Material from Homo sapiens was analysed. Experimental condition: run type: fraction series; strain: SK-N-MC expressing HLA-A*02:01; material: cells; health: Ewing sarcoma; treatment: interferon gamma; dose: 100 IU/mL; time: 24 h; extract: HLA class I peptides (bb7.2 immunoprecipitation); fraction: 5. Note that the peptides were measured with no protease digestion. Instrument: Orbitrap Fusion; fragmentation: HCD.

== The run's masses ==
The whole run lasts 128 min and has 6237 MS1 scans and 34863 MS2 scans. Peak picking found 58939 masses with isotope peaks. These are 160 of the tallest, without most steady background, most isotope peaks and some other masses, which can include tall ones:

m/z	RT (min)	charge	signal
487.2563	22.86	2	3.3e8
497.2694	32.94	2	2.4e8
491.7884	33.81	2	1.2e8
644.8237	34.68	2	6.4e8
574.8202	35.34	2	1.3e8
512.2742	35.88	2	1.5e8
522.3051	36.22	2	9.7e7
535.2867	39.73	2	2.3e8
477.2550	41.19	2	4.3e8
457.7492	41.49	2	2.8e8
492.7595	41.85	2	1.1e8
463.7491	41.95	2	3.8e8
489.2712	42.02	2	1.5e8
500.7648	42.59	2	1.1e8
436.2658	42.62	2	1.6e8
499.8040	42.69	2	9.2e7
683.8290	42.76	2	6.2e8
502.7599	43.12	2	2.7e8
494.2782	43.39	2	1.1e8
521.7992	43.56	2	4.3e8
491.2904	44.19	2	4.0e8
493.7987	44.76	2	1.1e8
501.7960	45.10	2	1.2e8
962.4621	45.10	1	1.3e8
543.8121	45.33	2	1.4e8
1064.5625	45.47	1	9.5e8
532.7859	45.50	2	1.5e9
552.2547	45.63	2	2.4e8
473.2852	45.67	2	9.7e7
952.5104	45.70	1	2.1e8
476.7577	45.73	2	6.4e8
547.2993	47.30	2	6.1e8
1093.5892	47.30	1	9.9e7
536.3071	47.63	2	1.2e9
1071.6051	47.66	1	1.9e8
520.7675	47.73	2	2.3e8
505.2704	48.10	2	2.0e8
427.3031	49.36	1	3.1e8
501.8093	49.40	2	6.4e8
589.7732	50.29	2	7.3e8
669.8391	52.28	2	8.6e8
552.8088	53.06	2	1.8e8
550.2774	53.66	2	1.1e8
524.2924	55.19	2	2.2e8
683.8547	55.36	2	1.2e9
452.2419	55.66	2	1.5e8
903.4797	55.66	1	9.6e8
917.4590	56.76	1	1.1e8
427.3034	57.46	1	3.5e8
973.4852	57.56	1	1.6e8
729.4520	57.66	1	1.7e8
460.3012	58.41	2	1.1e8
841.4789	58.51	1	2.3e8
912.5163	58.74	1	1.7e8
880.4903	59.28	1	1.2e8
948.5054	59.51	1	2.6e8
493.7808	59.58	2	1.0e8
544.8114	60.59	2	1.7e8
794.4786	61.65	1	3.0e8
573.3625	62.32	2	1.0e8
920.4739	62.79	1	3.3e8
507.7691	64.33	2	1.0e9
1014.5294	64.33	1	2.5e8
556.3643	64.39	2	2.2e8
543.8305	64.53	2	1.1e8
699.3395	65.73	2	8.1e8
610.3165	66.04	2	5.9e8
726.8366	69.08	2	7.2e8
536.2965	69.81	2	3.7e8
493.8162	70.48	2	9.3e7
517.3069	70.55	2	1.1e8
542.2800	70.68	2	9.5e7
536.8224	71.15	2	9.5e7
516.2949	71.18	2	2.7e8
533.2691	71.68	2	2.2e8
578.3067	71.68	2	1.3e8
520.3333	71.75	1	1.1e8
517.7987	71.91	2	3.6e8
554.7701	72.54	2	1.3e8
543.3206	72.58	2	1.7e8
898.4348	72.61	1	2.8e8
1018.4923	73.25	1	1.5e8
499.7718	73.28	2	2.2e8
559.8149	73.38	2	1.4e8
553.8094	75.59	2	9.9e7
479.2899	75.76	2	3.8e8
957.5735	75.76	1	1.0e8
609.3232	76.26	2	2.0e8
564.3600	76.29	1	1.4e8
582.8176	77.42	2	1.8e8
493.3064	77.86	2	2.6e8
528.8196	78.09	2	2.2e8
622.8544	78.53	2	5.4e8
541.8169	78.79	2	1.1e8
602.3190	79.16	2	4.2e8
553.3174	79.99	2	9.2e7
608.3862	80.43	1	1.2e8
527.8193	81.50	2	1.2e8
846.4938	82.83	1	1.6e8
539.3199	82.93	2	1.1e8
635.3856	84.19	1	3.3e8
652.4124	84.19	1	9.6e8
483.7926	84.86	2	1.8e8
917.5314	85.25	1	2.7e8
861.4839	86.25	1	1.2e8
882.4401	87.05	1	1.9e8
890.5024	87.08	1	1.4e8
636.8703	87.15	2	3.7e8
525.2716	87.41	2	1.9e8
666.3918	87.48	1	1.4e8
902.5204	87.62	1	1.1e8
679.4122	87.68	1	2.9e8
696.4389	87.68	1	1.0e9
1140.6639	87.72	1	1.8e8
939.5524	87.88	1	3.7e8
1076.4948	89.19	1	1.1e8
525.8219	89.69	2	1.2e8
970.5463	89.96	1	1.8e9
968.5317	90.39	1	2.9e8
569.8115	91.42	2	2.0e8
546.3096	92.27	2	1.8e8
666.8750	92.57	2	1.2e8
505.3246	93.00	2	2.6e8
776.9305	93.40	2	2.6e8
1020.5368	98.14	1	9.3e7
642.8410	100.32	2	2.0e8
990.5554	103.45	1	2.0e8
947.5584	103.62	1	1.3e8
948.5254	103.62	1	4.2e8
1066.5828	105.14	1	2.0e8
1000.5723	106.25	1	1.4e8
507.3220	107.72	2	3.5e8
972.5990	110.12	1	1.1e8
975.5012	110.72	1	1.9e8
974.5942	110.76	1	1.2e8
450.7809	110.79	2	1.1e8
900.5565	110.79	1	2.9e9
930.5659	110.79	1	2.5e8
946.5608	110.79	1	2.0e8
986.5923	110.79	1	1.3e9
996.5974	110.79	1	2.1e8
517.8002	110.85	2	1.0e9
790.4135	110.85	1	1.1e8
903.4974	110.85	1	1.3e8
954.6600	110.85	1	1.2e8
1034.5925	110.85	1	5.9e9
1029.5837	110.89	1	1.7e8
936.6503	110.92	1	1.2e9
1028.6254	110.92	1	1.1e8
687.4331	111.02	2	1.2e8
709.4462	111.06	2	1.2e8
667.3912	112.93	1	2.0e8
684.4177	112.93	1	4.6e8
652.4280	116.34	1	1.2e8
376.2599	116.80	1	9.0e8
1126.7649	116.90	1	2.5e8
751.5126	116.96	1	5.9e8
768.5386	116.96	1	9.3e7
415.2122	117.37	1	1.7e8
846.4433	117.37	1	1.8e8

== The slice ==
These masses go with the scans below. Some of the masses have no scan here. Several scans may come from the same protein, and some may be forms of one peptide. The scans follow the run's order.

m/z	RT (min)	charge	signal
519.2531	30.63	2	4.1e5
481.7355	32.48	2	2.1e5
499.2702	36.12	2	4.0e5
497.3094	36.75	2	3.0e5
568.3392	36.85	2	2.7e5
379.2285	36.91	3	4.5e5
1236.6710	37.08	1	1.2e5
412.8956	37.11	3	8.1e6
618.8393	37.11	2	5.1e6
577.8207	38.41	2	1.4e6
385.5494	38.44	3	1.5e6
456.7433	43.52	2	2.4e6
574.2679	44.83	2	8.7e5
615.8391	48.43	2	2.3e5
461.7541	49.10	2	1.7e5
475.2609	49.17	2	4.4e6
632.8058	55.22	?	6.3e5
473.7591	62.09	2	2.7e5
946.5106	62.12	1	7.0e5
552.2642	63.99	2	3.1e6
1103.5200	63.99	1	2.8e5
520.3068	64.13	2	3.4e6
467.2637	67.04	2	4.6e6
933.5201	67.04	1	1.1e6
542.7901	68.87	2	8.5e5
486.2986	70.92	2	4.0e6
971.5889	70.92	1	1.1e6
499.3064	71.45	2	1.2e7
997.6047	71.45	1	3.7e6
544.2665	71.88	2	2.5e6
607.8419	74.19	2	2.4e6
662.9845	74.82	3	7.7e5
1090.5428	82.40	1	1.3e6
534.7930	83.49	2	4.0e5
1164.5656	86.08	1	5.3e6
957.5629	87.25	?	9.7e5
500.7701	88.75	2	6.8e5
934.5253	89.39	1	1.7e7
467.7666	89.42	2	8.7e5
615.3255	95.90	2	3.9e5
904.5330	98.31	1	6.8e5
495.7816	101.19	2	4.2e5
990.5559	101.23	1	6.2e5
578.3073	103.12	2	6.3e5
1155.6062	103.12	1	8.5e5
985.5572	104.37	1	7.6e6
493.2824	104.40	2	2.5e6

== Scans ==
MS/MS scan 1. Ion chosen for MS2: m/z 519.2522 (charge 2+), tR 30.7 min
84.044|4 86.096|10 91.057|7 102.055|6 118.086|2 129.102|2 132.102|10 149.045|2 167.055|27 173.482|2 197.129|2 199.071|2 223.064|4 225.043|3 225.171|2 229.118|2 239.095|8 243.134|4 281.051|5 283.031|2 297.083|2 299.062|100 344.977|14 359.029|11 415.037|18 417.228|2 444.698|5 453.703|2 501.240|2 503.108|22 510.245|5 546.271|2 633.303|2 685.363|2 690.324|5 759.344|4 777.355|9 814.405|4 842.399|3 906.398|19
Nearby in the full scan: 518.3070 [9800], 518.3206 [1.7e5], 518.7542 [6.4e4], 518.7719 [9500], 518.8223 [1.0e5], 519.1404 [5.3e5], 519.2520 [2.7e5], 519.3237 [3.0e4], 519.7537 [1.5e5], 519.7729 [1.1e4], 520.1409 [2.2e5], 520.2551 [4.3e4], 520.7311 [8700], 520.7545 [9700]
Call: RIM[+15.9949]ESGSEL (99%)
From: CCR4-NOT transcription complex subunit 9 (CNOT9, Q92600)
Marked peaks:
Imm-E-H2O: 84.044
Imm-L/I: 86.096
Imm-E: 102.055
y1: 132.102
y2-H2O: 243.134
b3: 417.228
b8-H2O^2: 444.698
b8^2: 453.703
prec-H2O^2: 510.245
b4: 546.271
b5: 633.303
b6: 690.324
b7-H2O: 759.344
b7: 777.355
b8-CH4SO: 842.399
b8: 906.398

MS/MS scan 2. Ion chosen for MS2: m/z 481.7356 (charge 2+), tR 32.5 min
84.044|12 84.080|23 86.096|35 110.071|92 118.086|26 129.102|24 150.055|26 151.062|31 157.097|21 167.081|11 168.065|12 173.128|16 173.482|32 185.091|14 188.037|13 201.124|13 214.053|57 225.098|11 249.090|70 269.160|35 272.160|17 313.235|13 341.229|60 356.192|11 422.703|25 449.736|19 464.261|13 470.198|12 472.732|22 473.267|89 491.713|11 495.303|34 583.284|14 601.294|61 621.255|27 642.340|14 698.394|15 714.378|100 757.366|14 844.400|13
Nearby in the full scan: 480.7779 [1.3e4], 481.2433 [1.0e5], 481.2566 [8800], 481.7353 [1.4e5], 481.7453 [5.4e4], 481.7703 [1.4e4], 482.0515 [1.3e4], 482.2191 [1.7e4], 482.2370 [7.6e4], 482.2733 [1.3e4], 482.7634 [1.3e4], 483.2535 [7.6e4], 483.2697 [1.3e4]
Call: TM[+15.9949]IGTSSHL (99%)
From: Inactive tyrosine-protein kinase transmembrane receptor ROR1 (ROR1, Q01973)
Marked peaks:
Imm-L/I: 86.096
Imm-H: 110.071
b2-CH4SO: 185.091
b2: 249.090
y2: 269.160
int IGT: 272.160
y3: 356.192
prec-CH4SO^2: 449.736
prec-H2O^2: 472.732
y6-H2O: 583.284
y6: 601.294
y7: 714.378
Likely interfering peptide: RLAPGM[+15.9949]DSV [z=2] - y1 118.086, b3 341.229, b5 495.303, y6 621.255, b6 642.340, b7 757.366, b8 844.400

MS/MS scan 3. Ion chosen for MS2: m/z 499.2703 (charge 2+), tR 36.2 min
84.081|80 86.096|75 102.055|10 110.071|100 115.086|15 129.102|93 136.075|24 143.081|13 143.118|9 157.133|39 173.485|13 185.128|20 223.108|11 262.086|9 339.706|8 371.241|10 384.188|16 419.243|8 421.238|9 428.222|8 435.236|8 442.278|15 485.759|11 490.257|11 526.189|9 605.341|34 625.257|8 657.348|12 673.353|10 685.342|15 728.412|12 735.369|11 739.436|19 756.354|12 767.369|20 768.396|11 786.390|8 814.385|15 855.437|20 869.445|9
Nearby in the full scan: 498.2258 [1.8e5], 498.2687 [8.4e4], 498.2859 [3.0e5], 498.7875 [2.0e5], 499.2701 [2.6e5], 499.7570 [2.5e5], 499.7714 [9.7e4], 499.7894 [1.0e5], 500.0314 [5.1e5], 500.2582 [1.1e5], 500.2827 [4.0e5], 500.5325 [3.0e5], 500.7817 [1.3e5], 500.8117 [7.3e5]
Call: KLTDDGHVL (90%)
From: DNA polymerase epsilon catalytic subunit A (POLE, Q07864)
Marked peaks:
Imm-K-NH3: 84.081
Imm-L/I: 86.096
Imm-H: 110.071
b7^2: 384.188
prec-H2O^2: 490.257
y7: 756.354
b7: 767.369
y8: 869.445

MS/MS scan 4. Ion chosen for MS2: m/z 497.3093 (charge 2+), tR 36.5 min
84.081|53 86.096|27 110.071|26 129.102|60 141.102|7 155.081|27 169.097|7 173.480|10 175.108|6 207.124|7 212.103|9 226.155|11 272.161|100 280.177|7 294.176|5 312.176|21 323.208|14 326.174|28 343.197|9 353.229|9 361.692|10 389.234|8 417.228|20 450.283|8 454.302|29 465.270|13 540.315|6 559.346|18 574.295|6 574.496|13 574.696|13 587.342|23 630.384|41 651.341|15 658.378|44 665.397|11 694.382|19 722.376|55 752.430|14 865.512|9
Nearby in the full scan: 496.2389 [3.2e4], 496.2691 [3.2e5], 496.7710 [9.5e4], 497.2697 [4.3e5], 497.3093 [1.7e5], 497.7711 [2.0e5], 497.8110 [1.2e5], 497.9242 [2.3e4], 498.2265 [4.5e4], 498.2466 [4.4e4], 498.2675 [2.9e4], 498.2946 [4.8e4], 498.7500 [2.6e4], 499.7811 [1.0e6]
Call: KLSPNPPKL (90%)
From: SWI/SNF-related matrix-associated actin-dependent regulator of chromatin subfamily A member 2 (SMARCA2, P51531)
Marked peaks:
Imm-K-NH3: 84.081
Imm-L/I: 86.096
y4: 454.302
b5: 540.315
y6: 665.397
y7: 752.430
y8: 865.512

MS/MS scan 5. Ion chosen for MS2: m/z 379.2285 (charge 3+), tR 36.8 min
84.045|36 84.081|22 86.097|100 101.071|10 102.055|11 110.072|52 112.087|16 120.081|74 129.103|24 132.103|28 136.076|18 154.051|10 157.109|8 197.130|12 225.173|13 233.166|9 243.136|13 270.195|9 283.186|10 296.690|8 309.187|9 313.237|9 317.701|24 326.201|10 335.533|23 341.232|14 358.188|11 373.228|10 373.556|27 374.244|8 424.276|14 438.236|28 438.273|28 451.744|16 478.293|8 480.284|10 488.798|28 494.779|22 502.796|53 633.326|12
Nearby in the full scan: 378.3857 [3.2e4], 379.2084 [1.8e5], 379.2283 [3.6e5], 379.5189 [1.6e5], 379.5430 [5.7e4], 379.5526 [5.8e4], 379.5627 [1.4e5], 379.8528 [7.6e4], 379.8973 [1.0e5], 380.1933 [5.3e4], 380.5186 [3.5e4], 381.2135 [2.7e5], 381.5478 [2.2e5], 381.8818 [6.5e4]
Call: RIAHRIQEL (99%)
From: SWI/SNF-related matrix-associated actin-dependent regulator of chromatin subfamily A member 2 (SMARCA2, P51531) (or a close relative)
Marked peaks:
Imm-E-H2O: 84.045
Imm-L/I: 86.097
Imm-Q: 101.071
Imm-E: 102.055
Imm-H: 110.072
Imm-R-NH3: 112.087
y1: 132.103
y2-H2O: 243.136
b2: 270.195
b5-NH3^2: 309.187
a3: 313.237
b5^2: 317.701
b3: 341.232
prec-H2O^3: 373.228
prec-NH3^3: 373.556
b6^2: 374.244
b7^2: 438.273
b4: 478.293
b8^2: 502.796

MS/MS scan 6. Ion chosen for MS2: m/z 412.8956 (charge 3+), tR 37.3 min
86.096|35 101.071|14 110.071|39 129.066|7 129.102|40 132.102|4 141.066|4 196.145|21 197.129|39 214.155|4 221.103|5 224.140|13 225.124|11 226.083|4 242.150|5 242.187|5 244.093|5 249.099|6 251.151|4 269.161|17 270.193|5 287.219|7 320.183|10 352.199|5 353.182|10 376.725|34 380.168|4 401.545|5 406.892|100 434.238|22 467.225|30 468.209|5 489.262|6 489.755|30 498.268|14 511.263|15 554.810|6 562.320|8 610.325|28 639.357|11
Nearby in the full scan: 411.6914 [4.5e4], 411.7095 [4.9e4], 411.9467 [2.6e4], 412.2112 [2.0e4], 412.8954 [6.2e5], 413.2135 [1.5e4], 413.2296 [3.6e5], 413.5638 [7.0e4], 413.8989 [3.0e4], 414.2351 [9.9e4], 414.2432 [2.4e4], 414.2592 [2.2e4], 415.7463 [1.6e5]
Call: QLQDLKNQHL (99%)
From: Structural maintenance of chromosomes protein 1A (SMC1A, Q14683)
Marked peaks:
Imm-L/I: 86.096
a1: 101.071
Imm-H: 110.071
y1: 132.102
a2: 214.155
b2-H2O: 224.140
b2-NH3: 225.124
b2: 242.150
int LK: 242.187
int QD: 244.093
y2-H2O: 251.151
y2: 269.161
y5^2: 320.183
b3-H2O: 352.199
b3-NH3: 353.182
y6^2: 376.725
int NQH: 380.168
prec-H2O^3: 406.892
y7^2: 434.238
b4-H2O: 467.225
b4-NH3: 468.209
y8-H2O^2: 489.262
y8-NH3^2: 489.755
y8^2: 498.268
y4: 511.263
y9^2: 554.810
y5: 639.357

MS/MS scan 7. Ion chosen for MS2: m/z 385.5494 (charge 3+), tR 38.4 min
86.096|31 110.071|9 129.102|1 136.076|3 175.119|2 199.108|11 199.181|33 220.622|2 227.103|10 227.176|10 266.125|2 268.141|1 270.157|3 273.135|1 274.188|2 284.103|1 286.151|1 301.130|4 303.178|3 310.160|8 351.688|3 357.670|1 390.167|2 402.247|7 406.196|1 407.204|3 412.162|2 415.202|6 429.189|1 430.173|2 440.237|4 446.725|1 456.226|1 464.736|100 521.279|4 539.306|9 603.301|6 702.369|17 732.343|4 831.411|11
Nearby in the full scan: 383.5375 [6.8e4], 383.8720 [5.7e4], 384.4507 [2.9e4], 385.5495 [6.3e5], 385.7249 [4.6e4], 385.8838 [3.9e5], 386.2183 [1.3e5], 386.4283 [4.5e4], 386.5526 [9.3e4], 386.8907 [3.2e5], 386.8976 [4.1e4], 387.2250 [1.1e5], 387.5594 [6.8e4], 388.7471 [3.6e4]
Call: LLPEYHQRV (99%)
From: Superkiller complex protein 2 (SKIC2, Q15477)
Marked peaks:
Imm-L/I: 86.096
Imm-H: 110.071
Imm-Y: 136.076
int PE-CO: 199.108
a2: 199.181
int PE: 227.103
b2: 227.176
int HQ: 266.125
y4^2: 270.157
int YH-CO: 273.135
y2: 274.188
int YH: 301.130
y7^3: 310.160
y5^2: 351.688
int PEY: 390.167
y3: 402.247
y6-H2O^2: 407.204
int EYH-H2O: 412.162
int YHQ: 429.189
int EYH: 430.173
y7-NH3^2: 456.226
y7^2: 464.736
y8^2: 521.279
y4: 539.306
y5: 702.369
y6: 831.411

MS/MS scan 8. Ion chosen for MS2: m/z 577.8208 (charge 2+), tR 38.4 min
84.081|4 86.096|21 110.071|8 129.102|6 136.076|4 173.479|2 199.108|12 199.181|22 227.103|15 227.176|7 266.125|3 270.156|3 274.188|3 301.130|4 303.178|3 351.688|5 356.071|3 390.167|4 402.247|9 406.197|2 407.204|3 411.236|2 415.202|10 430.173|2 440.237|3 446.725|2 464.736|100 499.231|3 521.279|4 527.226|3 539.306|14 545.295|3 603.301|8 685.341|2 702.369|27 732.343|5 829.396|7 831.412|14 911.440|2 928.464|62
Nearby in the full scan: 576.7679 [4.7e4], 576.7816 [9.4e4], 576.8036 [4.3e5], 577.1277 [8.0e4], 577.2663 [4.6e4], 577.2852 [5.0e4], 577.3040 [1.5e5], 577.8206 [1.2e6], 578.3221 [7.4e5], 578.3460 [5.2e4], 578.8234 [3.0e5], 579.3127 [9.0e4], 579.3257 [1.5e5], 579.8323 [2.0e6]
The same neutral mass as scan 7, at another charge and at about the same time. Shared peaks include that scan's y3, y4, y4^2, y5, y5^2, y6, y7^2 and y8^2.
Call: LLPEYHQRV (99%)
From: Superkiller complex protein 2 (SKIC2, Q15477)
Marked peaks:
Imm-L/I: 86.096
Imm-H: 110.071
Imm-Y: 136.076
int PE-CO: 199.108
a2: 199.181
int PE: 227.103
b2: 227.176
int HQ: 266.125
y4^2: 270.156
y2: 274.188
int YH: 301.130
y5^2: 351.688
int PEY: 390.167
y3: 402.247
y6-H2O^2: 407.204
int EYH: 430.173
y7^2: 464.736
y8^2: 521.279
int PEYH: 527.226
y4: 539.306
y5-NH3: 685.341
y5: 702.369
y6: 831.412
y7-NH3: 911.440
y7: 928.464

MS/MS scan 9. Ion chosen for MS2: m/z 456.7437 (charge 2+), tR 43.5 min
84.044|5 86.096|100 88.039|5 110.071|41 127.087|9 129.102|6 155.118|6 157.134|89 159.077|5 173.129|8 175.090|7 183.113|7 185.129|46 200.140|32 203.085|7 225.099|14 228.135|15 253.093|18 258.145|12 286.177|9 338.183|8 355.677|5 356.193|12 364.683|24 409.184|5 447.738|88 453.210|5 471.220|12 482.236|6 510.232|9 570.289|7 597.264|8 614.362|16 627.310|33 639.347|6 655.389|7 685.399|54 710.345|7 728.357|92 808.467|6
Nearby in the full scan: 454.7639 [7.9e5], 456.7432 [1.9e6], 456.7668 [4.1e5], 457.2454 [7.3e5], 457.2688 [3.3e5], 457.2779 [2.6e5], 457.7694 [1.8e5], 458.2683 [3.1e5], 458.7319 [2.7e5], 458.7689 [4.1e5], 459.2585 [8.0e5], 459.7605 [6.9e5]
Call: ALTGVDHSL (99%)
From: Cyclin-T1 (CCNT1, O60563)
Marked peaks:
Imm-L/I: 86.096
Imm-D: 88.039
Imm-H: 110.071
a2: 157.134
int TG: 159.077
b2: 185.129
int HS: 225.099
int DH: 253.093
int TGV: 258.145
b3: 286.177
y3-H2O: 338.183
y7-H2O^2: 355.677
y3: 356.193
y7^2: 364.683
int GVDH: 409.184
prec-H2O^2: 447.738
y4-H2O: 453.210
y4: 471.220
y5: 570.289
y6: 627.310
y7-H2O: 710.345
y7: 728.357

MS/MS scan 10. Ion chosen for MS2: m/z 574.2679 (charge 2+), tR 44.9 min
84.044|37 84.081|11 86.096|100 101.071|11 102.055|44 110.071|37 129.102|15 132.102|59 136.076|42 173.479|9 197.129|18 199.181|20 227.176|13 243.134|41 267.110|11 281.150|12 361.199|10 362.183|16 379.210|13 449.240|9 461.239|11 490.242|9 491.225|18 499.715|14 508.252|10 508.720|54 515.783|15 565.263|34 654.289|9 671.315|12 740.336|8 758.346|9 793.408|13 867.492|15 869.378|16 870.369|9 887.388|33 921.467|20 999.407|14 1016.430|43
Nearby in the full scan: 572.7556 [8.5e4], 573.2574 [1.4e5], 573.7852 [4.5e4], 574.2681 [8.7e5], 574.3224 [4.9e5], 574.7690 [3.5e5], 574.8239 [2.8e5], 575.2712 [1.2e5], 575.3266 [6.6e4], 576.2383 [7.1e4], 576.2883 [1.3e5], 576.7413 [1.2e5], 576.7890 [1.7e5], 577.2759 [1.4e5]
Call: QLHEYSEEL (99%)
From: Structural maintenance of chromosomes protein 1A (SMC1A, Q14683)
Marked peaks:
Imm-E-H2O: 84.044
Imm-L/I: 86.096
a1: 101.071
Imm-E: 102.055
Imm-H: 110.071
y1: 132.102
Imm-Y: 136.076
y2-H2O: 243.134
int HE: 267.110
b3-H2O: 361.199
b3-NH3: 362.183
b3: 379.210
b4-H2O: 490.242
b4-NH3: 491.225
b8-H2O^2: 499.715
b4: 508.252
b8^2: 508.720
prec-H2O^2: 565.263
b5-NH3: 654.289
b5: 671.315
b6-H2O: 740.336
b6: 758.346
b7-H2O: 869.378
b7-NH3: 870.369
b7: 887.388
b8-NH3: 999.407
b8: 1016.430
Likely interfering peptide: ILQSKEPAYV [z=2] - b2 227.176, y2 281.150, y4 449.240, y7 793.408, b8 867.492, y8 921.467

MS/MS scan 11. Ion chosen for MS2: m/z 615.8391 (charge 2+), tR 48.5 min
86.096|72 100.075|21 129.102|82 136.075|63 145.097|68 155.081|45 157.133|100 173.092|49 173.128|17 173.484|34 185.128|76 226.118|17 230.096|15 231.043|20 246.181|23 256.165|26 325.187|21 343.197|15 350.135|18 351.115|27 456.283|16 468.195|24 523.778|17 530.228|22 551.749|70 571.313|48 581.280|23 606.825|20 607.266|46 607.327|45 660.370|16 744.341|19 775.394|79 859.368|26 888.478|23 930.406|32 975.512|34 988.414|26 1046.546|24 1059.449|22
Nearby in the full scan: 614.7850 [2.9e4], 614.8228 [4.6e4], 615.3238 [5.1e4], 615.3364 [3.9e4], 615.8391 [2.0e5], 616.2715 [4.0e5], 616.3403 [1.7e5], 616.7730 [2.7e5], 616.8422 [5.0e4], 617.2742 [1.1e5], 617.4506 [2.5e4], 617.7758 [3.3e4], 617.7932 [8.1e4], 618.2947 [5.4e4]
Call: ALASIDSKLNQA (90%)
From: Vinculin (VCL, P18206)
Marked peaks:
Imm-L/I: 86.096
a2: 157.133
b2: 185.128
b3: 256.165
b4-H2O: 325.187
b4: 343.197
b5: 456.283
y10^2: 523.778
b6: 571.313
prec-NH3^2: 607.327
y6: 660.370
y7: 775.394
y8: 888.478
y9: 975.512
y10: 1046.546

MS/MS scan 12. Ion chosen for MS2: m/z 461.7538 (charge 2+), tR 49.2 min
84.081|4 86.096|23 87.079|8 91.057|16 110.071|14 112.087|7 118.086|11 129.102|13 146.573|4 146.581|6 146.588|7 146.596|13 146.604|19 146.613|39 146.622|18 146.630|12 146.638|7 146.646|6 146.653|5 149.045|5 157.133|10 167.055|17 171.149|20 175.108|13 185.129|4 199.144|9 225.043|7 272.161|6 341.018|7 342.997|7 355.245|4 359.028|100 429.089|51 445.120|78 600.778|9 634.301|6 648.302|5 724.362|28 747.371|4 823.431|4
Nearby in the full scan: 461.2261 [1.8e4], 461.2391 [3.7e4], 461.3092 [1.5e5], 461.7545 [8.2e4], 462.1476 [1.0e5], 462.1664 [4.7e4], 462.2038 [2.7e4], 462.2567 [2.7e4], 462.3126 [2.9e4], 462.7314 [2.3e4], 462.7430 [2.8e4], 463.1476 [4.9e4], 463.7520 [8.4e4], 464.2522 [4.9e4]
Call: VVDLSHPGV (99%)
From: UDP-glucose 6-dehydrogenase (UGDH, O60701)
Marked peaks:
Imm-L/I: 86.096
Imm-H: 110.071
y1: 118.086
a2: 171.149
y2: 175.108
b2: 199.144
y3: 272.161
y7: 724.362
y8: 823.431

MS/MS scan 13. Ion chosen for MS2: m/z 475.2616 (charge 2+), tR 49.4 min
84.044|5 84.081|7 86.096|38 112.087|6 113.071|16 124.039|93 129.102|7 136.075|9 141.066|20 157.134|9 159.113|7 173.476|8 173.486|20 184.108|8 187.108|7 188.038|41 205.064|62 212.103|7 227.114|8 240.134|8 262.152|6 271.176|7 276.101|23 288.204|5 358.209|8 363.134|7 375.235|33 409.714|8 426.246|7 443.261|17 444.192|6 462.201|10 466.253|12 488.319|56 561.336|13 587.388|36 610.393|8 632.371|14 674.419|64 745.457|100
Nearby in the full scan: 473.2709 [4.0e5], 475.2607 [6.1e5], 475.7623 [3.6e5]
Call: GM[+15.9949]ASVISRL (99%)
From: Gamma-tubulin complex component 2 (TUBGCP2, Q9BSJ2)
Marked peaks:
Imm-L/I: 86.096
Imm-R-NH3: 112.087
b2-CH4SO: 141.066
int SV-CO: 159.113
int SV: 187.108
b2: 205.064
b3-CH4SO: 212.103
y2-NH3: 271.176
b3: 276.101
y2: 288.204
y3-NH3: 358.209
b4: 363.134
y3: 375.235
b8^2: 409.714
prec-CH4SO^2: 443.261
b5-H2O: 444.192
b5: 462.201
prec-H2O^2: 466.253
y4: 488.319
y5: 587.388
y6: 674.419
y7: 745.457

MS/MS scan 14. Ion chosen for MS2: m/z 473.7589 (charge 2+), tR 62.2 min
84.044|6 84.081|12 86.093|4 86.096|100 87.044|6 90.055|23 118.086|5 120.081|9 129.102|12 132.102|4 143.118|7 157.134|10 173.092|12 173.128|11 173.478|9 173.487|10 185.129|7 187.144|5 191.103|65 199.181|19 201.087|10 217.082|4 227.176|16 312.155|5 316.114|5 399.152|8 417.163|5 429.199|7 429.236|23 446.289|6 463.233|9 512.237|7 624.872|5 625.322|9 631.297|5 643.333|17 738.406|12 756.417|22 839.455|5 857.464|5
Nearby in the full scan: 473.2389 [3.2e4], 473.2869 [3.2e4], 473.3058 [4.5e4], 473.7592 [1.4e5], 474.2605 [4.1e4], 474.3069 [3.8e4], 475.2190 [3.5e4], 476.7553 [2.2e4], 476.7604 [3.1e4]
Call: ILAEDTITA (99%)
From: Inositol 1,4,5-trisphosphate-gated calcium channel ITPR2 (ITPR2, Q14571) (or a close relative)
Marked peaks:
Imm-E-H2O: 84.044
Imm-L/I: 86.096
y1: 90.055
int LA-CO: 157.134
y2-H2O: 173.092
int LA: 185.129
y2: 191.103
a2: 199.181
int AE: 201.087
int DT: 217.082
b2: 227.176
int AED: 316.114
int AEDT: 417.163
int LAED: 429.199
b6-H2O: 625.322
y6-H2O: 631.297
b6: 643.333
b7-H2O: 738.406
b7: 756.417
b8-H2O: 839.455
b8: 857.464

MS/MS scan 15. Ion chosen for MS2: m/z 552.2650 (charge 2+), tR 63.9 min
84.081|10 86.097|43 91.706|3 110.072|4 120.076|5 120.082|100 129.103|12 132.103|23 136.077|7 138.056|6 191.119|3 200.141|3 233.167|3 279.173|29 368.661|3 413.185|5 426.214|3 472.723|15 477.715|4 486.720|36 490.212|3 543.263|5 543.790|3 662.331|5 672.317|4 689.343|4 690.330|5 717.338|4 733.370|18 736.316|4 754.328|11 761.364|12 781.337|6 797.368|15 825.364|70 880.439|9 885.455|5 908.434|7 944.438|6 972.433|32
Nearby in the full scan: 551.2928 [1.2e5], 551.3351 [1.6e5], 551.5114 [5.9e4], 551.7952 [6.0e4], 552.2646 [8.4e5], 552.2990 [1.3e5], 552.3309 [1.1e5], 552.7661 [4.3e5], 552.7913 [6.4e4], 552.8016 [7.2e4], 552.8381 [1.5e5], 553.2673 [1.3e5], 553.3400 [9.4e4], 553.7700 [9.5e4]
Call: AM[+15.9949]DRYTAFL (99%)
From: E3 ubiquitin-protein ligase UBR3 (UBR3, Q6ZT12)
Marked peaks:
Imm-L/I: 86.097
Imm-F: 120.082
y1: 132.103
Imm-Y: 136.077
y2: 279.173
b6-H2O^2: 368.661
b7^2: 413.185
b4-CH4SO: 426.214
b8-H2O^2: 477.715
b8^2: 486.720
b4: 490.212
prec-H2O^2: 543.263
b6-CH4SO: 690.330
b6-H2O: 736.316
b6: 754.328
b7-CH4SO: 761.364
a7: 797.368
b7: 825.364
y7: 885.455
b8-CH4SO: 908.434
a8: 944.438
b8: 972.433

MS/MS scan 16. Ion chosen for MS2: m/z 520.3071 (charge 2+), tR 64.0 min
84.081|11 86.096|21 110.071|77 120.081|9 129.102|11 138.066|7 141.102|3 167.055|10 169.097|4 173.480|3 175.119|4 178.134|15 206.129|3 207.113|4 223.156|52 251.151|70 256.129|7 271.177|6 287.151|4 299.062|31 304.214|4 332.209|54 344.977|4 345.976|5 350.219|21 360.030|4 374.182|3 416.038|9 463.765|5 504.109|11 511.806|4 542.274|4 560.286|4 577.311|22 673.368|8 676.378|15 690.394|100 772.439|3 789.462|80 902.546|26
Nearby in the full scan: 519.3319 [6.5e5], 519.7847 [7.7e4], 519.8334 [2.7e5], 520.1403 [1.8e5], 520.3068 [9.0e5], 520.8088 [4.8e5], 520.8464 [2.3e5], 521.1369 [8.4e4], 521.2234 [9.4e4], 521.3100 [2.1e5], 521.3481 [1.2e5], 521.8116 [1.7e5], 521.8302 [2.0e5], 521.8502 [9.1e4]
Call: HLVPASFRL (90%)
From: Mini-chromosome maintenance complex-binding protein (MCMBP, Q9BTE3)
Marked peaks:
Imm-L/I: 86.096
Imm-H: 110.071
Imm-F: 120.081
int PA-CO: 141.102
int PA: 169.097
a2: 223.156
b2: 251.151
int PAS: 256.129
y2-NH3: 271.177
b3-H2O: 332.209
b3: 350.219
y6-NH3: 673.368
y6: 690.394
y7-NH3: 772.439
y7: 789.462
y8: 902.546

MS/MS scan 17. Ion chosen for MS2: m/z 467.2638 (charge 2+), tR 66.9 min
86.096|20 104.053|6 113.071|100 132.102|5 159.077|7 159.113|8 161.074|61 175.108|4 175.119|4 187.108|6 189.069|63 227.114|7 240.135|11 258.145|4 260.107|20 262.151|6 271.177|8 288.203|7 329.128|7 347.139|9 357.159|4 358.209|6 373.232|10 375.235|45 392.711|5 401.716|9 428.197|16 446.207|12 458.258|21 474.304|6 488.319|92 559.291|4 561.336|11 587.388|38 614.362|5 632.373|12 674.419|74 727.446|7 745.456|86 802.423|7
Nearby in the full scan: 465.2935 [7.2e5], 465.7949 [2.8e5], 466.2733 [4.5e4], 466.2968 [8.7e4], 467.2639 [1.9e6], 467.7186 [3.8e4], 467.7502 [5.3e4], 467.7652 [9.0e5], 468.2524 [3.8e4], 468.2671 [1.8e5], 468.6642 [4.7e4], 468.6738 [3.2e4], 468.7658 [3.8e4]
Compared with scan 13, the neutral mass is about 16.00 Da lighter. Shared peaks include that scan's y2, y3, y4, y5, y6 and y7. Moved by the same mass, divided by the ion's charge: that scan's b2 to 189.069, b3 to 260.107, b4 to 347.139, b5 to 446.207, b8^2 to 401.716.
Call: GMASVISRL (99%)
From: Gamma-tubulin complex component 2 (TUBGCP2, Q9BSJ2)
Marked peaks:
Imm-L/I: 86.096
Imm-M: 104.053
y1: 132.102
int AS: 159.077
int SV-CO: 159.113
a2: 161.074
int SV: 187.108
b2: 189.069
int ASV-H2O: 240.135
int ASV: 258.145
b3: 260.107
y2-NH3: 271.177
y2: 288.203
b4-H2O: 329.128
b4: 347.139
y3-NH3: 358.209
y7^2: 373.232
y3: 375.235
b8-H2O^2: 392.711
b8^2: 401.716
b5-H2O: 428.197
b5: 446.207
prec-H2O^2: 458.258
y4: 488.319
b6: 559.291
y5: 587.388
y6: 674.419
y7-H2O: 727.446
y7: 745.456
b8: 802.423

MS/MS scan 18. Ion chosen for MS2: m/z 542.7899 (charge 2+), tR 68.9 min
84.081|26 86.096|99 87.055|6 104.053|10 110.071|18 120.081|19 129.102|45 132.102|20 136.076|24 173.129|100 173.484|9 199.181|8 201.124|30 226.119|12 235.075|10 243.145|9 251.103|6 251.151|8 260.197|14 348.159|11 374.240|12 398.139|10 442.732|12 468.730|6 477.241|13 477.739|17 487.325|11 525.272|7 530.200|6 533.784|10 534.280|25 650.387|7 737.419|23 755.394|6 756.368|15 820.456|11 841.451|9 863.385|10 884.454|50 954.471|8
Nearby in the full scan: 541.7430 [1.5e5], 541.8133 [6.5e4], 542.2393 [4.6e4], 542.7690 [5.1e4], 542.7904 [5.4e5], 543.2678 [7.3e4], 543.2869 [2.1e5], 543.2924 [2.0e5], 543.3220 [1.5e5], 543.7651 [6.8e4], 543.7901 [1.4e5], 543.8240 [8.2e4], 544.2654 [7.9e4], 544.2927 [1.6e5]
Call: SIM[+15.9949]SYLNKL (99%)
From: Coiled-coil domain-containing protein 14 (CCDC14, Q49A88)
Marked peaks:
Imm-K-NH3: 84.081
Imm-L/I: 86.096
Imm-N: 87.055
Imm-M: 104.053
y1: 132.102
Imm-Y: 136.076
a2: 173.129
b2: 201.124
int M[+15.9949]S: 235.075
int NK: 243.145
int SY: 251.103
y2: 260.197
b3: 348.159
y3: 374.240
int M[+15.9949]SY: 398.139
y7^2: 442.732
b8-NH3^2: 468.730
b8^2: 477.241
y4: 487.325
prec-H2O^2: 533.784
prec-NH3^2: 534.280
y5: 650.387
y6: 737.419
y7-CH4SO: 820.456
y7: 884.454

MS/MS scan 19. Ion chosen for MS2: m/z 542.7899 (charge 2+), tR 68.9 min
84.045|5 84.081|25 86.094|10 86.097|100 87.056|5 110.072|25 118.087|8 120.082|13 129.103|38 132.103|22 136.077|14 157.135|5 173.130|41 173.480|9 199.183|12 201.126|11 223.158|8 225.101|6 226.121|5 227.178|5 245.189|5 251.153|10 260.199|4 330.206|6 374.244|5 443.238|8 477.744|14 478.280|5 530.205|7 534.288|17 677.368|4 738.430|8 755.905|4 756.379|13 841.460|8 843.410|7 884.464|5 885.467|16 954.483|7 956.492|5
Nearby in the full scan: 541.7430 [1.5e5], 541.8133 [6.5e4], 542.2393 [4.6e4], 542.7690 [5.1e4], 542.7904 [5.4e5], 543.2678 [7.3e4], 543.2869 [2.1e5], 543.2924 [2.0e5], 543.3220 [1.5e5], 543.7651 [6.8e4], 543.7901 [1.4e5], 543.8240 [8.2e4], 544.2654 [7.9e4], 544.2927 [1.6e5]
The same precursor as scan 18 and at about the same time. The peaks in common include that scan's b2, y1, y2, y3 and y7.
Call: SIM[+15.9949]SYLNKL (99%)
From: Coiled-coil domain-containing protein 14 (CCDC14, Q49A88)
Marked peaks:
Imm-K-NH3: 84.081
Imm-L/I: 86.097
Imm-N: 87.056
y1: 132.103
Imm-Y: 136.077
a2: 173.130
b2: 201.126
y2: 260.199
y3: 374.244
y7: 884.464

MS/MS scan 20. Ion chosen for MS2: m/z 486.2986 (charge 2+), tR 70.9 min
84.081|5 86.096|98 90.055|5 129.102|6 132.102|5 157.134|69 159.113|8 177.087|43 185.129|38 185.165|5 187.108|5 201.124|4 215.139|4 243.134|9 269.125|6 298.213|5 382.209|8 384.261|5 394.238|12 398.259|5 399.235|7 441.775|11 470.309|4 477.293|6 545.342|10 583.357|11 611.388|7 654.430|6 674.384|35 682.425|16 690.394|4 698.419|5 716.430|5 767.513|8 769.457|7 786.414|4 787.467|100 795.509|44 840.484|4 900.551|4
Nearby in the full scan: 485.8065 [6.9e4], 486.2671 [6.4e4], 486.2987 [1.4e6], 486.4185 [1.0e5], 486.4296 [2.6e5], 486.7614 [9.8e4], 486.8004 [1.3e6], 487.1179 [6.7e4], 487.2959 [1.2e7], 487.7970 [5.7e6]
Call: ALLERVLSA (99%)
From: E3 ubiquitin-protein ligase UBR3 (UBR3, Q6ZT12)
Marked peaks:
Imm-L/I: 86.096
y1: 90.055
a2: 157.134
y2: 177.087
b2: 185.129
int LS: 201.124
int LE-CO: 215.139
int LE: 243.134
b3: 298.213
y7^2: 394.238
b7^2: 398.259
int LER: 399.235
b8^2: 441.775
prec-H2O^2: 477.293
y5: 545.342
b5: 583.357
a6: 654.430
y6: 674.384
b6: 682.425
a7: 767.513
y7-H2O: 769.457
y7: 787.467
b7: 795.509
y8: 900.551

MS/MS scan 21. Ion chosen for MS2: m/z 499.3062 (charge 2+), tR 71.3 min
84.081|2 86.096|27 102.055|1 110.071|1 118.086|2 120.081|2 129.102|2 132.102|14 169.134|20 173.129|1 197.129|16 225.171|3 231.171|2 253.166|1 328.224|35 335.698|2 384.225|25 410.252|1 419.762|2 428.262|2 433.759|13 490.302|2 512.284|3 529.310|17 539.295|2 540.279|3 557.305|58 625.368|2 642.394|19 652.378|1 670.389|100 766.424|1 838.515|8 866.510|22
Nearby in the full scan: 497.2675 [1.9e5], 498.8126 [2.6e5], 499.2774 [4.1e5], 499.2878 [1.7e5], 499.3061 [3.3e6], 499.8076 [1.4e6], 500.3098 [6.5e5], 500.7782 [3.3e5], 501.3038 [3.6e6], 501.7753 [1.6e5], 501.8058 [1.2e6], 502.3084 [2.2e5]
Call: RLASEIPVL (99%)
From: DNA polymerase epsilon catalytic subunit A (POLE, Q07864)
Marked peaks:
Imm-L/I: 86.096
Imm-E: 102.055
y1: 132.102
int PV-CO: 169.134
int PV: 197.129
y2: 231.171
b2-NH3: 253.166
y3: 328.224
b6^2: 335.698
b7^2: 384.225
b4-H2O: 410.252
b4: 428.262
b8^2: 433.759
prec-H2O^2: 490.302
a5: 529.310
b5-H2O: 539.295
b5-NH3: 540.279
b5: 557.305
a6: 642.394
b6-H2O: 652.378
b6: 670.389
a8: 838.515
b8: 866.510

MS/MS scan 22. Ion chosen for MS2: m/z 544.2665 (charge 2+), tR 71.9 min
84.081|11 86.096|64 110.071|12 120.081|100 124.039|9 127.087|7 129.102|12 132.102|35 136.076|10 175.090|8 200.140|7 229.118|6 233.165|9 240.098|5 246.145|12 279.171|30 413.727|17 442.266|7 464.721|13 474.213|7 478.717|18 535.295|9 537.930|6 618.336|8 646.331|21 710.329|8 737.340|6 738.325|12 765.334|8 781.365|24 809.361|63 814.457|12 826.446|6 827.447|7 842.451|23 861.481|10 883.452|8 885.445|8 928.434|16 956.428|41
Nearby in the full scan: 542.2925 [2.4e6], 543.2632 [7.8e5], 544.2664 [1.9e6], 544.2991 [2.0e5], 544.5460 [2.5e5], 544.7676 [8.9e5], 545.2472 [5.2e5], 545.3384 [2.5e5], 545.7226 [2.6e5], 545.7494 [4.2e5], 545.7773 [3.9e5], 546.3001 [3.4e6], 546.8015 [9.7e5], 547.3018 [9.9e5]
Against scan 15, the neutral mass is about 16.00 Da lighter. Shared peaks include scan 15's y1, y2 and y7. Shifted by that mass, divided by the ion's charge: scan 15's b4 to 474.213, b6 to 738.325, b7 to 809.361, b8 to 956.428, b8^2 to 478.717.
Call: AMDRYTAFL (99%)
From: E3 ubiquitin-protein ligase UBR3 (UBR3, Q6ZT12)
Marked peaks:
Imm-L/I: 86.096
Imm-F: 120.081
y1: 132.102
Imm-Y: 136.076
a2: 175.090
y2: 279.171
b4: 474.213
b8^2: 478.717
a6: 710.329
b6: 738.325
a7: 781.365
b7: 809.361
y7: 885.445
a8: 928.434
b8: 956.428

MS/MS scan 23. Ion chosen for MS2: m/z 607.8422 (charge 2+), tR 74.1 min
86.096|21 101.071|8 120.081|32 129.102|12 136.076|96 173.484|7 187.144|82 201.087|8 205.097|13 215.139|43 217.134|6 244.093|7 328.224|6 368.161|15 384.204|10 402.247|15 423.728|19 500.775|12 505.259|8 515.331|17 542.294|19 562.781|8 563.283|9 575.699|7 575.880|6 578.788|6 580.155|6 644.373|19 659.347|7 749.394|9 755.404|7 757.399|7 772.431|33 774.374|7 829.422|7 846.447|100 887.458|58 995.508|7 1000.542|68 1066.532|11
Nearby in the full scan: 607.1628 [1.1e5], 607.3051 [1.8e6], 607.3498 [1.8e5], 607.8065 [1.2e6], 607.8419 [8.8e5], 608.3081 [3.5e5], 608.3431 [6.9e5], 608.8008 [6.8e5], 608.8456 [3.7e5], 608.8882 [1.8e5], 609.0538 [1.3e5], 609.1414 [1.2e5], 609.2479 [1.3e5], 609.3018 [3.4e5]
Call: TLLDQEINRL (99%)
From: DENN domain-containing protein 4C (DENND4C, Q5VZ89)
Marked peaks:
Imm-L/I: 86.096
Imm-Q: 101.071
a2: 187.144
b2: 215.139
int DQ: 244.093
b3: 328.224
y3: 402.247
y8^2: 500.775
y4: 515.331
b9^2: 542.294
y5: 644.373
y6-NH3: 755.404
y6: 772.431
y7: 887.458
y8: 1000.542
Likely interfering peptide: FGYPFRLNEA [z=2] - b2 205.097, b3 368.161, y6 749.394, y7 846.447, b8 995.508, y9 1066.532

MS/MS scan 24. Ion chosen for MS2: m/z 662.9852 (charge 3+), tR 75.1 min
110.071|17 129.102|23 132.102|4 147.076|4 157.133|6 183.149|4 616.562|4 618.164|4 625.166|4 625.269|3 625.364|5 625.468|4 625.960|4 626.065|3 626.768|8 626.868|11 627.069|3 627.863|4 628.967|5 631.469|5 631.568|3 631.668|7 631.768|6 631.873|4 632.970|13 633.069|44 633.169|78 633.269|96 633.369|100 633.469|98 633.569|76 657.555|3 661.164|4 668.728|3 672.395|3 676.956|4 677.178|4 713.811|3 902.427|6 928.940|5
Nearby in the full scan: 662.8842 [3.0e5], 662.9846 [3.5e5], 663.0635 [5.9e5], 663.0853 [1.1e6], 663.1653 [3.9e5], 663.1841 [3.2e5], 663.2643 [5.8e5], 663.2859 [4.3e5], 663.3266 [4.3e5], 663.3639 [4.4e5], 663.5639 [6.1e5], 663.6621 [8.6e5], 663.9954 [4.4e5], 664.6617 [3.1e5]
Call: not identified

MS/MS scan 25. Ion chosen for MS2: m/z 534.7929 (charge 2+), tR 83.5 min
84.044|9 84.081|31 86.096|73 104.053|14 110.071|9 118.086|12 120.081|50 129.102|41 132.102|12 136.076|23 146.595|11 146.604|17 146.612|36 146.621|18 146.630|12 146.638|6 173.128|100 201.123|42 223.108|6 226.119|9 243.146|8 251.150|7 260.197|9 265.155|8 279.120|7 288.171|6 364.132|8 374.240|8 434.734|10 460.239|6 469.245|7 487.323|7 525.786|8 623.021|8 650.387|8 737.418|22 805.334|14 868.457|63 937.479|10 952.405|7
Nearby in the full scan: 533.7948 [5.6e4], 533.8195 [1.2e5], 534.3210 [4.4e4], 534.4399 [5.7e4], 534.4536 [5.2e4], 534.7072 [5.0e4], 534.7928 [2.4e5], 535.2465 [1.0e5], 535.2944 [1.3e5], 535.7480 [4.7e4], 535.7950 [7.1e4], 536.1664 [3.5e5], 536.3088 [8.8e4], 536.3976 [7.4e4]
Relative to scan 18, the neutral mass is about 15.99 Da lighter. Recurring here: scan 18's b2, y1, y2, y3, y4, y5 and y6. Moved by the same mass, divided by the ion's charge: that scan's b8^2 to 469.245, y7 to 868.457, y7^2 to 434.734.
Call: SIMSYLNKL (99%)
From: Coiled-coil domain-containing protein 14 (CCDC14, Q49A88)
Marked peaks:
Imm-K-NH3: 84.081
Imm-L/I: 86.096
Imm-M: 104.053
y1: 132.102
Imm-Y: 136.076
a2: 173.128
b2: 201.123
int NK: 243.146
y2: 260.197
y3: 374.240
y7^2: 434.734
b8-H2O^2: 460.239
b8^2: 469.245
y4: 487.323
prec-H2O^2: 525.786
y5: 650.387
y6: 737.418
y7: 868.457
b8: 937.479

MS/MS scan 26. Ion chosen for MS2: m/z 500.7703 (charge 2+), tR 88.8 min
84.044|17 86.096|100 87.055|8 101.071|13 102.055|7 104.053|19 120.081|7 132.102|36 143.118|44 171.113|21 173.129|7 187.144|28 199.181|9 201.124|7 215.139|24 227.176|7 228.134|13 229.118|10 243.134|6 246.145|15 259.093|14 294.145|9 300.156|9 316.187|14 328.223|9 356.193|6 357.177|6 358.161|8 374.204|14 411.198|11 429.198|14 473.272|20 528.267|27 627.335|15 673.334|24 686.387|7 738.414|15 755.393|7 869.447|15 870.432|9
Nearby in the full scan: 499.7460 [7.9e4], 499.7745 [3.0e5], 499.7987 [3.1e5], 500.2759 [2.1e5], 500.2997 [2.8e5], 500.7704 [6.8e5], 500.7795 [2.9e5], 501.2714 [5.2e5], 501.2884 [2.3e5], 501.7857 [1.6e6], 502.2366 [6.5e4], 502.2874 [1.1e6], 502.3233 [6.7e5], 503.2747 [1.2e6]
Call: GLEEVVQNL (99%)
From: Transcriptional repressor p66-alpha (GATAD2A, Q86YP4)
Marked peaks:
Imm-E-H2O: 84.044
Imm-L/I: 86.096
Imm-N: 87.055
Imm-Q: 101.071
Imm-E: 102.055
y1: 132.102
a2: 143.118
b2: 171.113
int LE-CO: 215.139
y2-H2O: 228.134
y2-NH3: 229.118
int LE: 243.134
y2: 246.145
int EE: 259.093
b3: 300.156
y3-H2O: 356.193
y3-NH3: 357.177
int EEV: 358.161
y3: 374.204
b4: 429.198
y4: 473.272
b5: 528.267
b6: 627.335
b7: 755.393

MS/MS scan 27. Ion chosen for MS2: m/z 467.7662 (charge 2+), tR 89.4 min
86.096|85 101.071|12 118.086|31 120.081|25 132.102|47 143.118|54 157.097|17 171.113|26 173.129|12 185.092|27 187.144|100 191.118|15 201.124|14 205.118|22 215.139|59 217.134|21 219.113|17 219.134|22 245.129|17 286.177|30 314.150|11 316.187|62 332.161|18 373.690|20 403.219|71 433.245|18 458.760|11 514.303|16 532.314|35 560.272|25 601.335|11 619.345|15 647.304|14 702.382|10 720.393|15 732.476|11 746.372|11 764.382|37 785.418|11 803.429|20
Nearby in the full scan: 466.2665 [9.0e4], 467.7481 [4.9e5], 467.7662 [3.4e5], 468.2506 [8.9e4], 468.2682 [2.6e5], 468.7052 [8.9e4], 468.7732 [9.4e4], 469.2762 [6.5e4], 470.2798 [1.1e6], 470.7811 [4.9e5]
Call: TLAFVSPSL (99%)
From: Transcriptional repressor p66-alpha (GATAD2A, Q86YP4)
Marked peaks:
Imm-L/I: 86.096
Imm-F: 120.081
y1: 132.102
int SP-CO: 157.097
int SP: 185.092
a2: 187.144
int AF-CO: 191.118
y2-H2O: 201.124
b2: 215.139
int AF: 219.113
y2: 219.134
b3: 286.177
y3: 316.187
y4: 403.219
b4: 433.245
prec-H2O^2: 458.760
b5-H2O: 514.303
b5: 532.314
b6-H2O: 601.335
b6: 619.345
y7-H2O: 702.382
y7: 720.393
b8-H2O: 785.418
b8: 803.429

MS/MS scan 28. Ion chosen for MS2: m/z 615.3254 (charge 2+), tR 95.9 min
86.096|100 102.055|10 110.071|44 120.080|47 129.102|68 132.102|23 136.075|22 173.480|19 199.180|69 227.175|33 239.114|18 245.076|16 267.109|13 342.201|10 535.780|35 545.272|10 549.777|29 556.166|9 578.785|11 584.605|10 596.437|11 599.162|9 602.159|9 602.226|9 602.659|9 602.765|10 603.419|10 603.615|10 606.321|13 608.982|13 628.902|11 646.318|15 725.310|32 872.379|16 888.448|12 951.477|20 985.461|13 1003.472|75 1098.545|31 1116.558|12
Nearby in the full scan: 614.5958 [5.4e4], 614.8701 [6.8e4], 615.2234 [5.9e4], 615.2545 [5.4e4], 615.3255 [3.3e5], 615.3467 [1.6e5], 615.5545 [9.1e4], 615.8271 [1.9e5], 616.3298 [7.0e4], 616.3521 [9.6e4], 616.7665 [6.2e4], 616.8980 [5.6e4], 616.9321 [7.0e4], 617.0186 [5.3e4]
Call: LLDELTHEFL (99%)
From: Cyclin-T1 (CCNT1, O60563) (or a close relative)
Marked peaks:
Imm-L/I: 86.096
Imm-E: 102.055
Imm-H: 110.071
Imm-F: 120.080
y1: 132.102
a2: 199.180
b2: 227.175
int TH: 239.114
int DE: 245.076
int HE: 267.109
b3: 342.201
y4: 545.272
b9^2: 549.777
prec-H2O^2: 606.321
y5: 646.318
y7: 888.448
b8: 951.477
y8-H2O: 985.461
y8: 1003.472
b9: 1098.545
y9: 1116.558

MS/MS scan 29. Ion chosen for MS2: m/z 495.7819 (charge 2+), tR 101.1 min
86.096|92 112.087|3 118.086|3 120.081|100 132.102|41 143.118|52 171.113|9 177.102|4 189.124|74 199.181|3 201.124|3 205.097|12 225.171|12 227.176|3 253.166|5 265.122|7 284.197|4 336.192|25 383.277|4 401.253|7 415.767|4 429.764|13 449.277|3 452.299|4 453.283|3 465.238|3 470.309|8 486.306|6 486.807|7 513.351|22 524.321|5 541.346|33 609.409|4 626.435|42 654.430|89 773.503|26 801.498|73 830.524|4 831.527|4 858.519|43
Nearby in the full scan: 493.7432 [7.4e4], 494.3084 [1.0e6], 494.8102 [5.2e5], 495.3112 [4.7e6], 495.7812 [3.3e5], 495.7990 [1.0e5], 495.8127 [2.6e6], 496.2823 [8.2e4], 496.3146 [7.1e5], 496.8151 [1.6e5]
Call: GLLLESIM[+15.9949]V (99%)
From: Protein ARV1 (ARV1, Q9H2C2)
Marked peaks:
Imm-L/I: 86.096
y1: 118.086
a2: 143.118
b2: 171.113
y2-CH4SO: 201.124
y2: 265.122
b3: 284.197
y4: 465.238
Likely interfering peptide: RLLSALFGI [z=2] - y1 132.102, y2 189.124, y3 336.192, b3 383.277, y4 449.277, b4 470.309, b5 541.346, b6 654.430, b7 801.498, b8 858.519

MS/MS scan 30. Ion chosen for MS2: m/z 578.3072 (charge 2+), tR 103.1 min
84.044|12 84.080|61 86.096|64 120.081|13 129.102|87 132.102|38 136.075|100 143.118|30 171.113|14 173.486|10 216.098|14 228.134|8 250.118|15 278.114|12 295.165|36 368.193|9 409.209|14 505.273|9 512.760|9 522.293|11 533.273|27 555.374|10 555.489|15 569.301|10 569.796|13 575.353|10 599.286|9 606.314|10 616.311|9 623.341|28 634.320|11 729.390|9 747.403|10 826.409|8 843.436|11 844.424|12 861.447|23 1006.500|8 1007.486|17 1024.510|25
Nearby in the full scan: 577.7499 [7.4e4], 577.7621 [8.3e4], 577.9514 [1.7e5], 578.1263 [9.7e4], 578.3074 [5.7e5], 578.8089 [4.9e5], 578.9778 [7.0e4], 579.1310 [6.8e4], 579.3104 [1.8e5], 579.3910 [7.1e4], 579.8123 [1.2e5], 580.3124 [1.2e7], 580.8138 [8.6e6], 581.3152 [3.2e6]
Call: GLTNFTLNYL (99%)
From: LIM domain-binding protein 2 (LDB2, O43679)
Marked peaks:
Imm-L/I: 86.096
Imm-F: 120.081
y1: 132.102
Imm-Y: 136.075
a2: 143.118
b2: 171.113
int TN: 216.098
int LN: 228.134
int NY-CO: 250.118
int NY: 278.114
y2: 295.165
b4-H2O: 368.193
y3: 409.209
y4: 522.293
b5: 533.273
prec-H2O^2: 569.301
prec-NH3^2: 569.796
y5-NH3: 606.314
b6-H2O: 616.311
y5: 623.341
b6: 634.320
b7-H2O: 729.390
b7: 747.403
b8-H2O: 843.436
b8-NH3: 844.424
b8: 861.447
b9-H2O: 1006.500
b9-NH3: 1007.486
b9: 1024.510

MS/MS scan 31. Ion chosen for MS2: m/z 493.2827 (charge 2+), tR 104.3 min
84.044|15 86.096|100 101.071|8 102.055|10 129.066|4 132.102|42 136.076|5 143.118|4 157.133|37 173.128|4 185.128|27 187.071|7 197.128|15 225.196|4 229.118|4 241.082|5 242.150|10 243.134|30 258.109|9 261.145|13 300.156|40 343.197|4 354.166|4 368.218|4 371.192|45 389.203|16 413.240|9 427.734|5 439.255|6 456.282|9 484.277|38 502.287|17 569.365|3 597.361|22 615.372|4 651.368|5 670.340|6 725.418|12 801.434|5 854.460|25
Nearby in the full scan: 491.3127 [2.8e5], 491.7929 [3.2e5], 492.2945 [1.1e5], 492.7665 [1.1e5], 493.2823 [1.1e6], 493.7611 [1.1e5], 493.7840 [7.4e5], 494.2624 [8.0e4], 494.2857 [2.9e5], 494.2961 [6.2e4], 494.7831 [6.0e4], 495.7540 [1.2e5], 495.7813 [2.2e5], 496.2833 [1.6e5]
Call: ALDALLQEI (99%)
From: Zinc finger CCCH-type antiviral protein 1 (ZC3HAV1, Q7Z2W4)
Marked peaks:
Imm-E-H2O: 84.044
Imm-L/I: 86.096
Imm-Q: 101.071
Imm-E: 102.055
y1: 132.102
a2: 157.133
b2: 185.128
int DA: 187.071
int LD: 229.118
int LQ: 242.150
y2-H2O: 243.134
int QE: 258.109
y2: 261.145
b3: 300.156
a4: 343.197
b4: 371.192
y3: 389.203
int LDAL: 413.240
a5: 456.282
b5: 484.277
y4: 502.287
a6: 569.365
b6: 597.361
y5: 615.372
b7: 725.418
y7: 801.434
b8: 854.460

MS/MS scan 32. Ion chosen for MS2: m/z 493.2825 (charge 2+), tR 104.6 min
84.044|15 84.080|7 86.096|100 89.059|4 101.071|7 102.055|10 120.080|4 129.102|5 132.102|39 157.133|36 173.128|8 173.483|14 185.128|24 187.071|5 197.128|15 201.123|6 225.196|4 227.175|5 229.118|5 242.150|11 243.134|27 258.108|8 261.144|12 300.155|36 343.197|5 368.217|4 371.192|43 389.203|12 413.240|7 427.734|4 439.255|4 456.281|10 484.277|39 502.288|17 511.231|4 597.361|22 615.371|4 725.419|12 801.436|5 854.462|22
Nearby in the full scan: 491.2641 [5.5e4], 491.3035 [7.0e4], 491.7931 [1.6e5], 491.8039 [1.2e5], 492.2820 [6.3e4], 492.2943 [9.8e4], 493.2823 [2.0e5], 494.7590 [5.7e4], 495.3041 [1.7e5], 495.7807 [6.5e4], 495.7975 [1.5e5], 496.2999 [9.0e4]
Same precursor as scan 31 and at about the same time. Shared peaks include scan 31's b7, b8, y1, y2, y3, y4, y5 and y7.
Call: ALDALLQEI (99%)
From: Zinc finger CCCH-type antiviral protein 1 (ZC3HAV1, Q7Z2W4)
Marked peaks:
Imm-E-H2O: 84.044
Imm-L/I: 86.096
Imm-Q: 101.071
Imm-E: 102.055
y1: 132.102
a2: 157.133
b2: 185.128
int DA: 187.071
int LD-CO: 201.123
int LL: 227.175
int LD: 229.118
int LQ: 242.150
y2-H2O: 243.134
int QE: 258.108
y2: 261.144
b3: 300.155
a4: 343.197
b4: 371.192
y3: 389.203
int LDAL: 413.240
a5: 456.281
b5: 484.277
y4: 502.288
b6: 597.361
y5: 615.371
b7: 725.419
y7: 801.436
b8: 854.462

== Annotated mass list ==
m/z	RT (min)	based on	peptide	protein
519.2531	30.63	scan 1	RIM[+15.9949]ESGSEL	CNOT9
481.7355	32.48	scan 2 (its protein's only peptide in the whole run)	TM[+15.9949]IGTSSHL	ROR1 (rests on one peptide)
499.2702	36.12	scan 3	KLTDDGHVL	POLE
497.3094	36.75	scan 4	KLSPNPPKL	SMARCA2
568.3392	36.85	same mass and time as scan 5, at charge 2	RIAHRIQEL	SMARCA2 (or a close relative)
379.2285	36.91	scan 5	RIAHRIQEL	SMARCA2 (or a close relative)
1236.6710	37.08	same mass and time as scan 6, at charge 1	QLQDLKNQHL	SMC1A
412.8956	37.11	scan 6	QLQDLKNQHL	SMC1A
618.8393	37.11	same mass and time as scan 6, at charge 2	QLQDLKNQHL	SMC1A
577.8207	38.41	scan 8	LLPEYHQRV	SKIC2
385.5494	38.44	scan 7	LLPEYHQRV	SKIC2
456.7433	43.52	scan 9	ALTGVDHSL	CCNT1
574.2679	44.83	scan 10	QLHEYSEEL	SMC1A
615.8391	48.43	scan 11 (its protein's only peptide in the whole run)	ALASIDSKLNQA	VCL (rests on one peptide)
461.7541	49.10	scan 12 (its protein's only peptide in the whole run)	VVDLSHPGV	UGDH (rests on one peptide)
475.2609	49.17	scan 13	GM[+15.9949]ASVISRL	TUBGCP2
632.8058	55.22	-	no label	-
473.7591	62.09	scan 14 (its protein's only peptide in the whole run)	ILAEDTITA	ITPR2 (or a close relative) (rests on one peptide)
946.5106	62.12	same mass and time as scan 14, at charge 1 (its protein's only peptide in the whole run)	ILAEDTITA	ITPR2 (or a close relative) (rests on one peptide)
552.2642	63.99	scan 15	AM[+15.9949]DRYTAFL	UBR3
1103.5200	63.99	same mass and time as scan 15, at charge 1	AM[+15.9949]DRYTAFL	UBR3
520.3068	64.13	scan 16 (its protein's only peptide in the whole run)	HLVPASFRL	MCMBP (rests on one peptide)
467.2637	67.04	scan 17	GMASVISRL	TUBGCP2
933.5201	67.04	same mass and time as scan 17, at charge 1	GMASVISRL	TUBGCP2
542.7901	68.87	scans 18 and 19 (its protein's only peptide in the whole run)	SIM[+15.9949]SYLNKL	CCDC14 (rests on one peptide)
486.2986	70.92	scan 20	ALLERVLSA	UBR3
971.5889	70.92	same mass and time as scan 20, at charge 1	ALLERVLSA	UBR3
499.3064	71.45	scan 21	RLASEIPVL	POLE
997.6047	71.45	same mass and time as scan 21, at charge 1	RLASEIPVL	POLE
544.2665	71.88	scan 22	AMDRYTAFL	UBR3
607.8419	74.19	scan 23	TLLDQEINRL	DENND4C
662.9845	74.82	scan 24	no label	-
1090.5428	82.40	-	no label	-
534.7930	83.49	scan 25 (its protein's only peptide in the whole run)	SIMSYLNKL	CCDC14 (rests on one peptide)
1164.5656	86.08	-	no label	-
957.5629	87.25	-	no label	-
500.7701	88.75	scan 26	GLEEVVQNL	GATAD2A
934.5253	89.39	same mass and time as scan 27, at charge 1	TLAFVSPSL	GATAD2A
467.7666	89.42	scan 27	TLAFVSPSL	GATAD2A
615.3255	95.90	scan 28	LLDELTHEFL	CCNT1 (or a close relative)
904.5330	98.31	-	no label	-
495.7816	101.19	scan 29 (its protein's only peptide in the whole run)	GLLLESIM[+15.9949]V	ARV1 (rests on one peptide)
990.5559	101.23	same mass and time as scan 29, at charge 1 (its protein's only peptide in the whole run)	GLLLESIM[+15.9949]V	ARV1 (rests on one peptide)
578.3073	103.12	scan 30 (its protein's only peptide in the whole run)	GLTNFTLNYL	LDB2 (rests on one peptide)
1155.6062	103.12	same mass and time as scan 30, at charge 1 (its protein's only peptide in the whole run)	GLTNFTLNYL	LDB2 (rests on one peptide)
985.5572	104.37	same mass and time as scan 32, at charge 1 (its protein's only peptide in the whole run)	ALDALLQEI	ZC3HAV1 (rests on one peptide)
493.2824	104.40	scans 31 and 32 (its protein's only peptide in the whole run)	ALDALLQEI	ZC3HAV1 (rests on one peptide)

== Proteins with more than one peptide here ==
- Scans 3 and 21: 2 peptides of DNA polymerase epsilon catalytic subunit A (POLE, Q07864). These scans cover residues 526-534 and 1595-1603 of its 2286 residues.
- Scans 4 and 5: 2 peptides of SWI/SNF-related matrix-associated actin-dependent regulator of chromatin subfamily A member 2 (SMARCA2, P51531). These scans cover residues 353-361 and 1375-1383 of its 1590 residues. 1 of the peptides could also come from a close relative.
- Scans 6 and 10: 2 peptides of Structural maintenance of chromosomes protein 1A (SMC1A, Q14683). These scans cover residues 113-121 and 869-878 of its 1233 residues.
- Scans 9 and 28: 2 peptides of Cyclin-T1 (CCNT1, O60563). These scans cover residues 233-242 and 356-364 of its 726 residues. 1 of the peptides could also come from a close relative.
- Scans 15, 20 and 22: 2 peptides of E3 ubiquitin-protein ligase UBR3 (UBR3, Q6ZT12). These scans cover residues 53-61 and 881-889 of its 1888 residues.
- Scans 26 and 27: 2 peptides of Transcriptional repressor p66-alpha (GATAD2A, Q86YP4). These scans cover residues 389-397 and 593-601 of its 633 residues.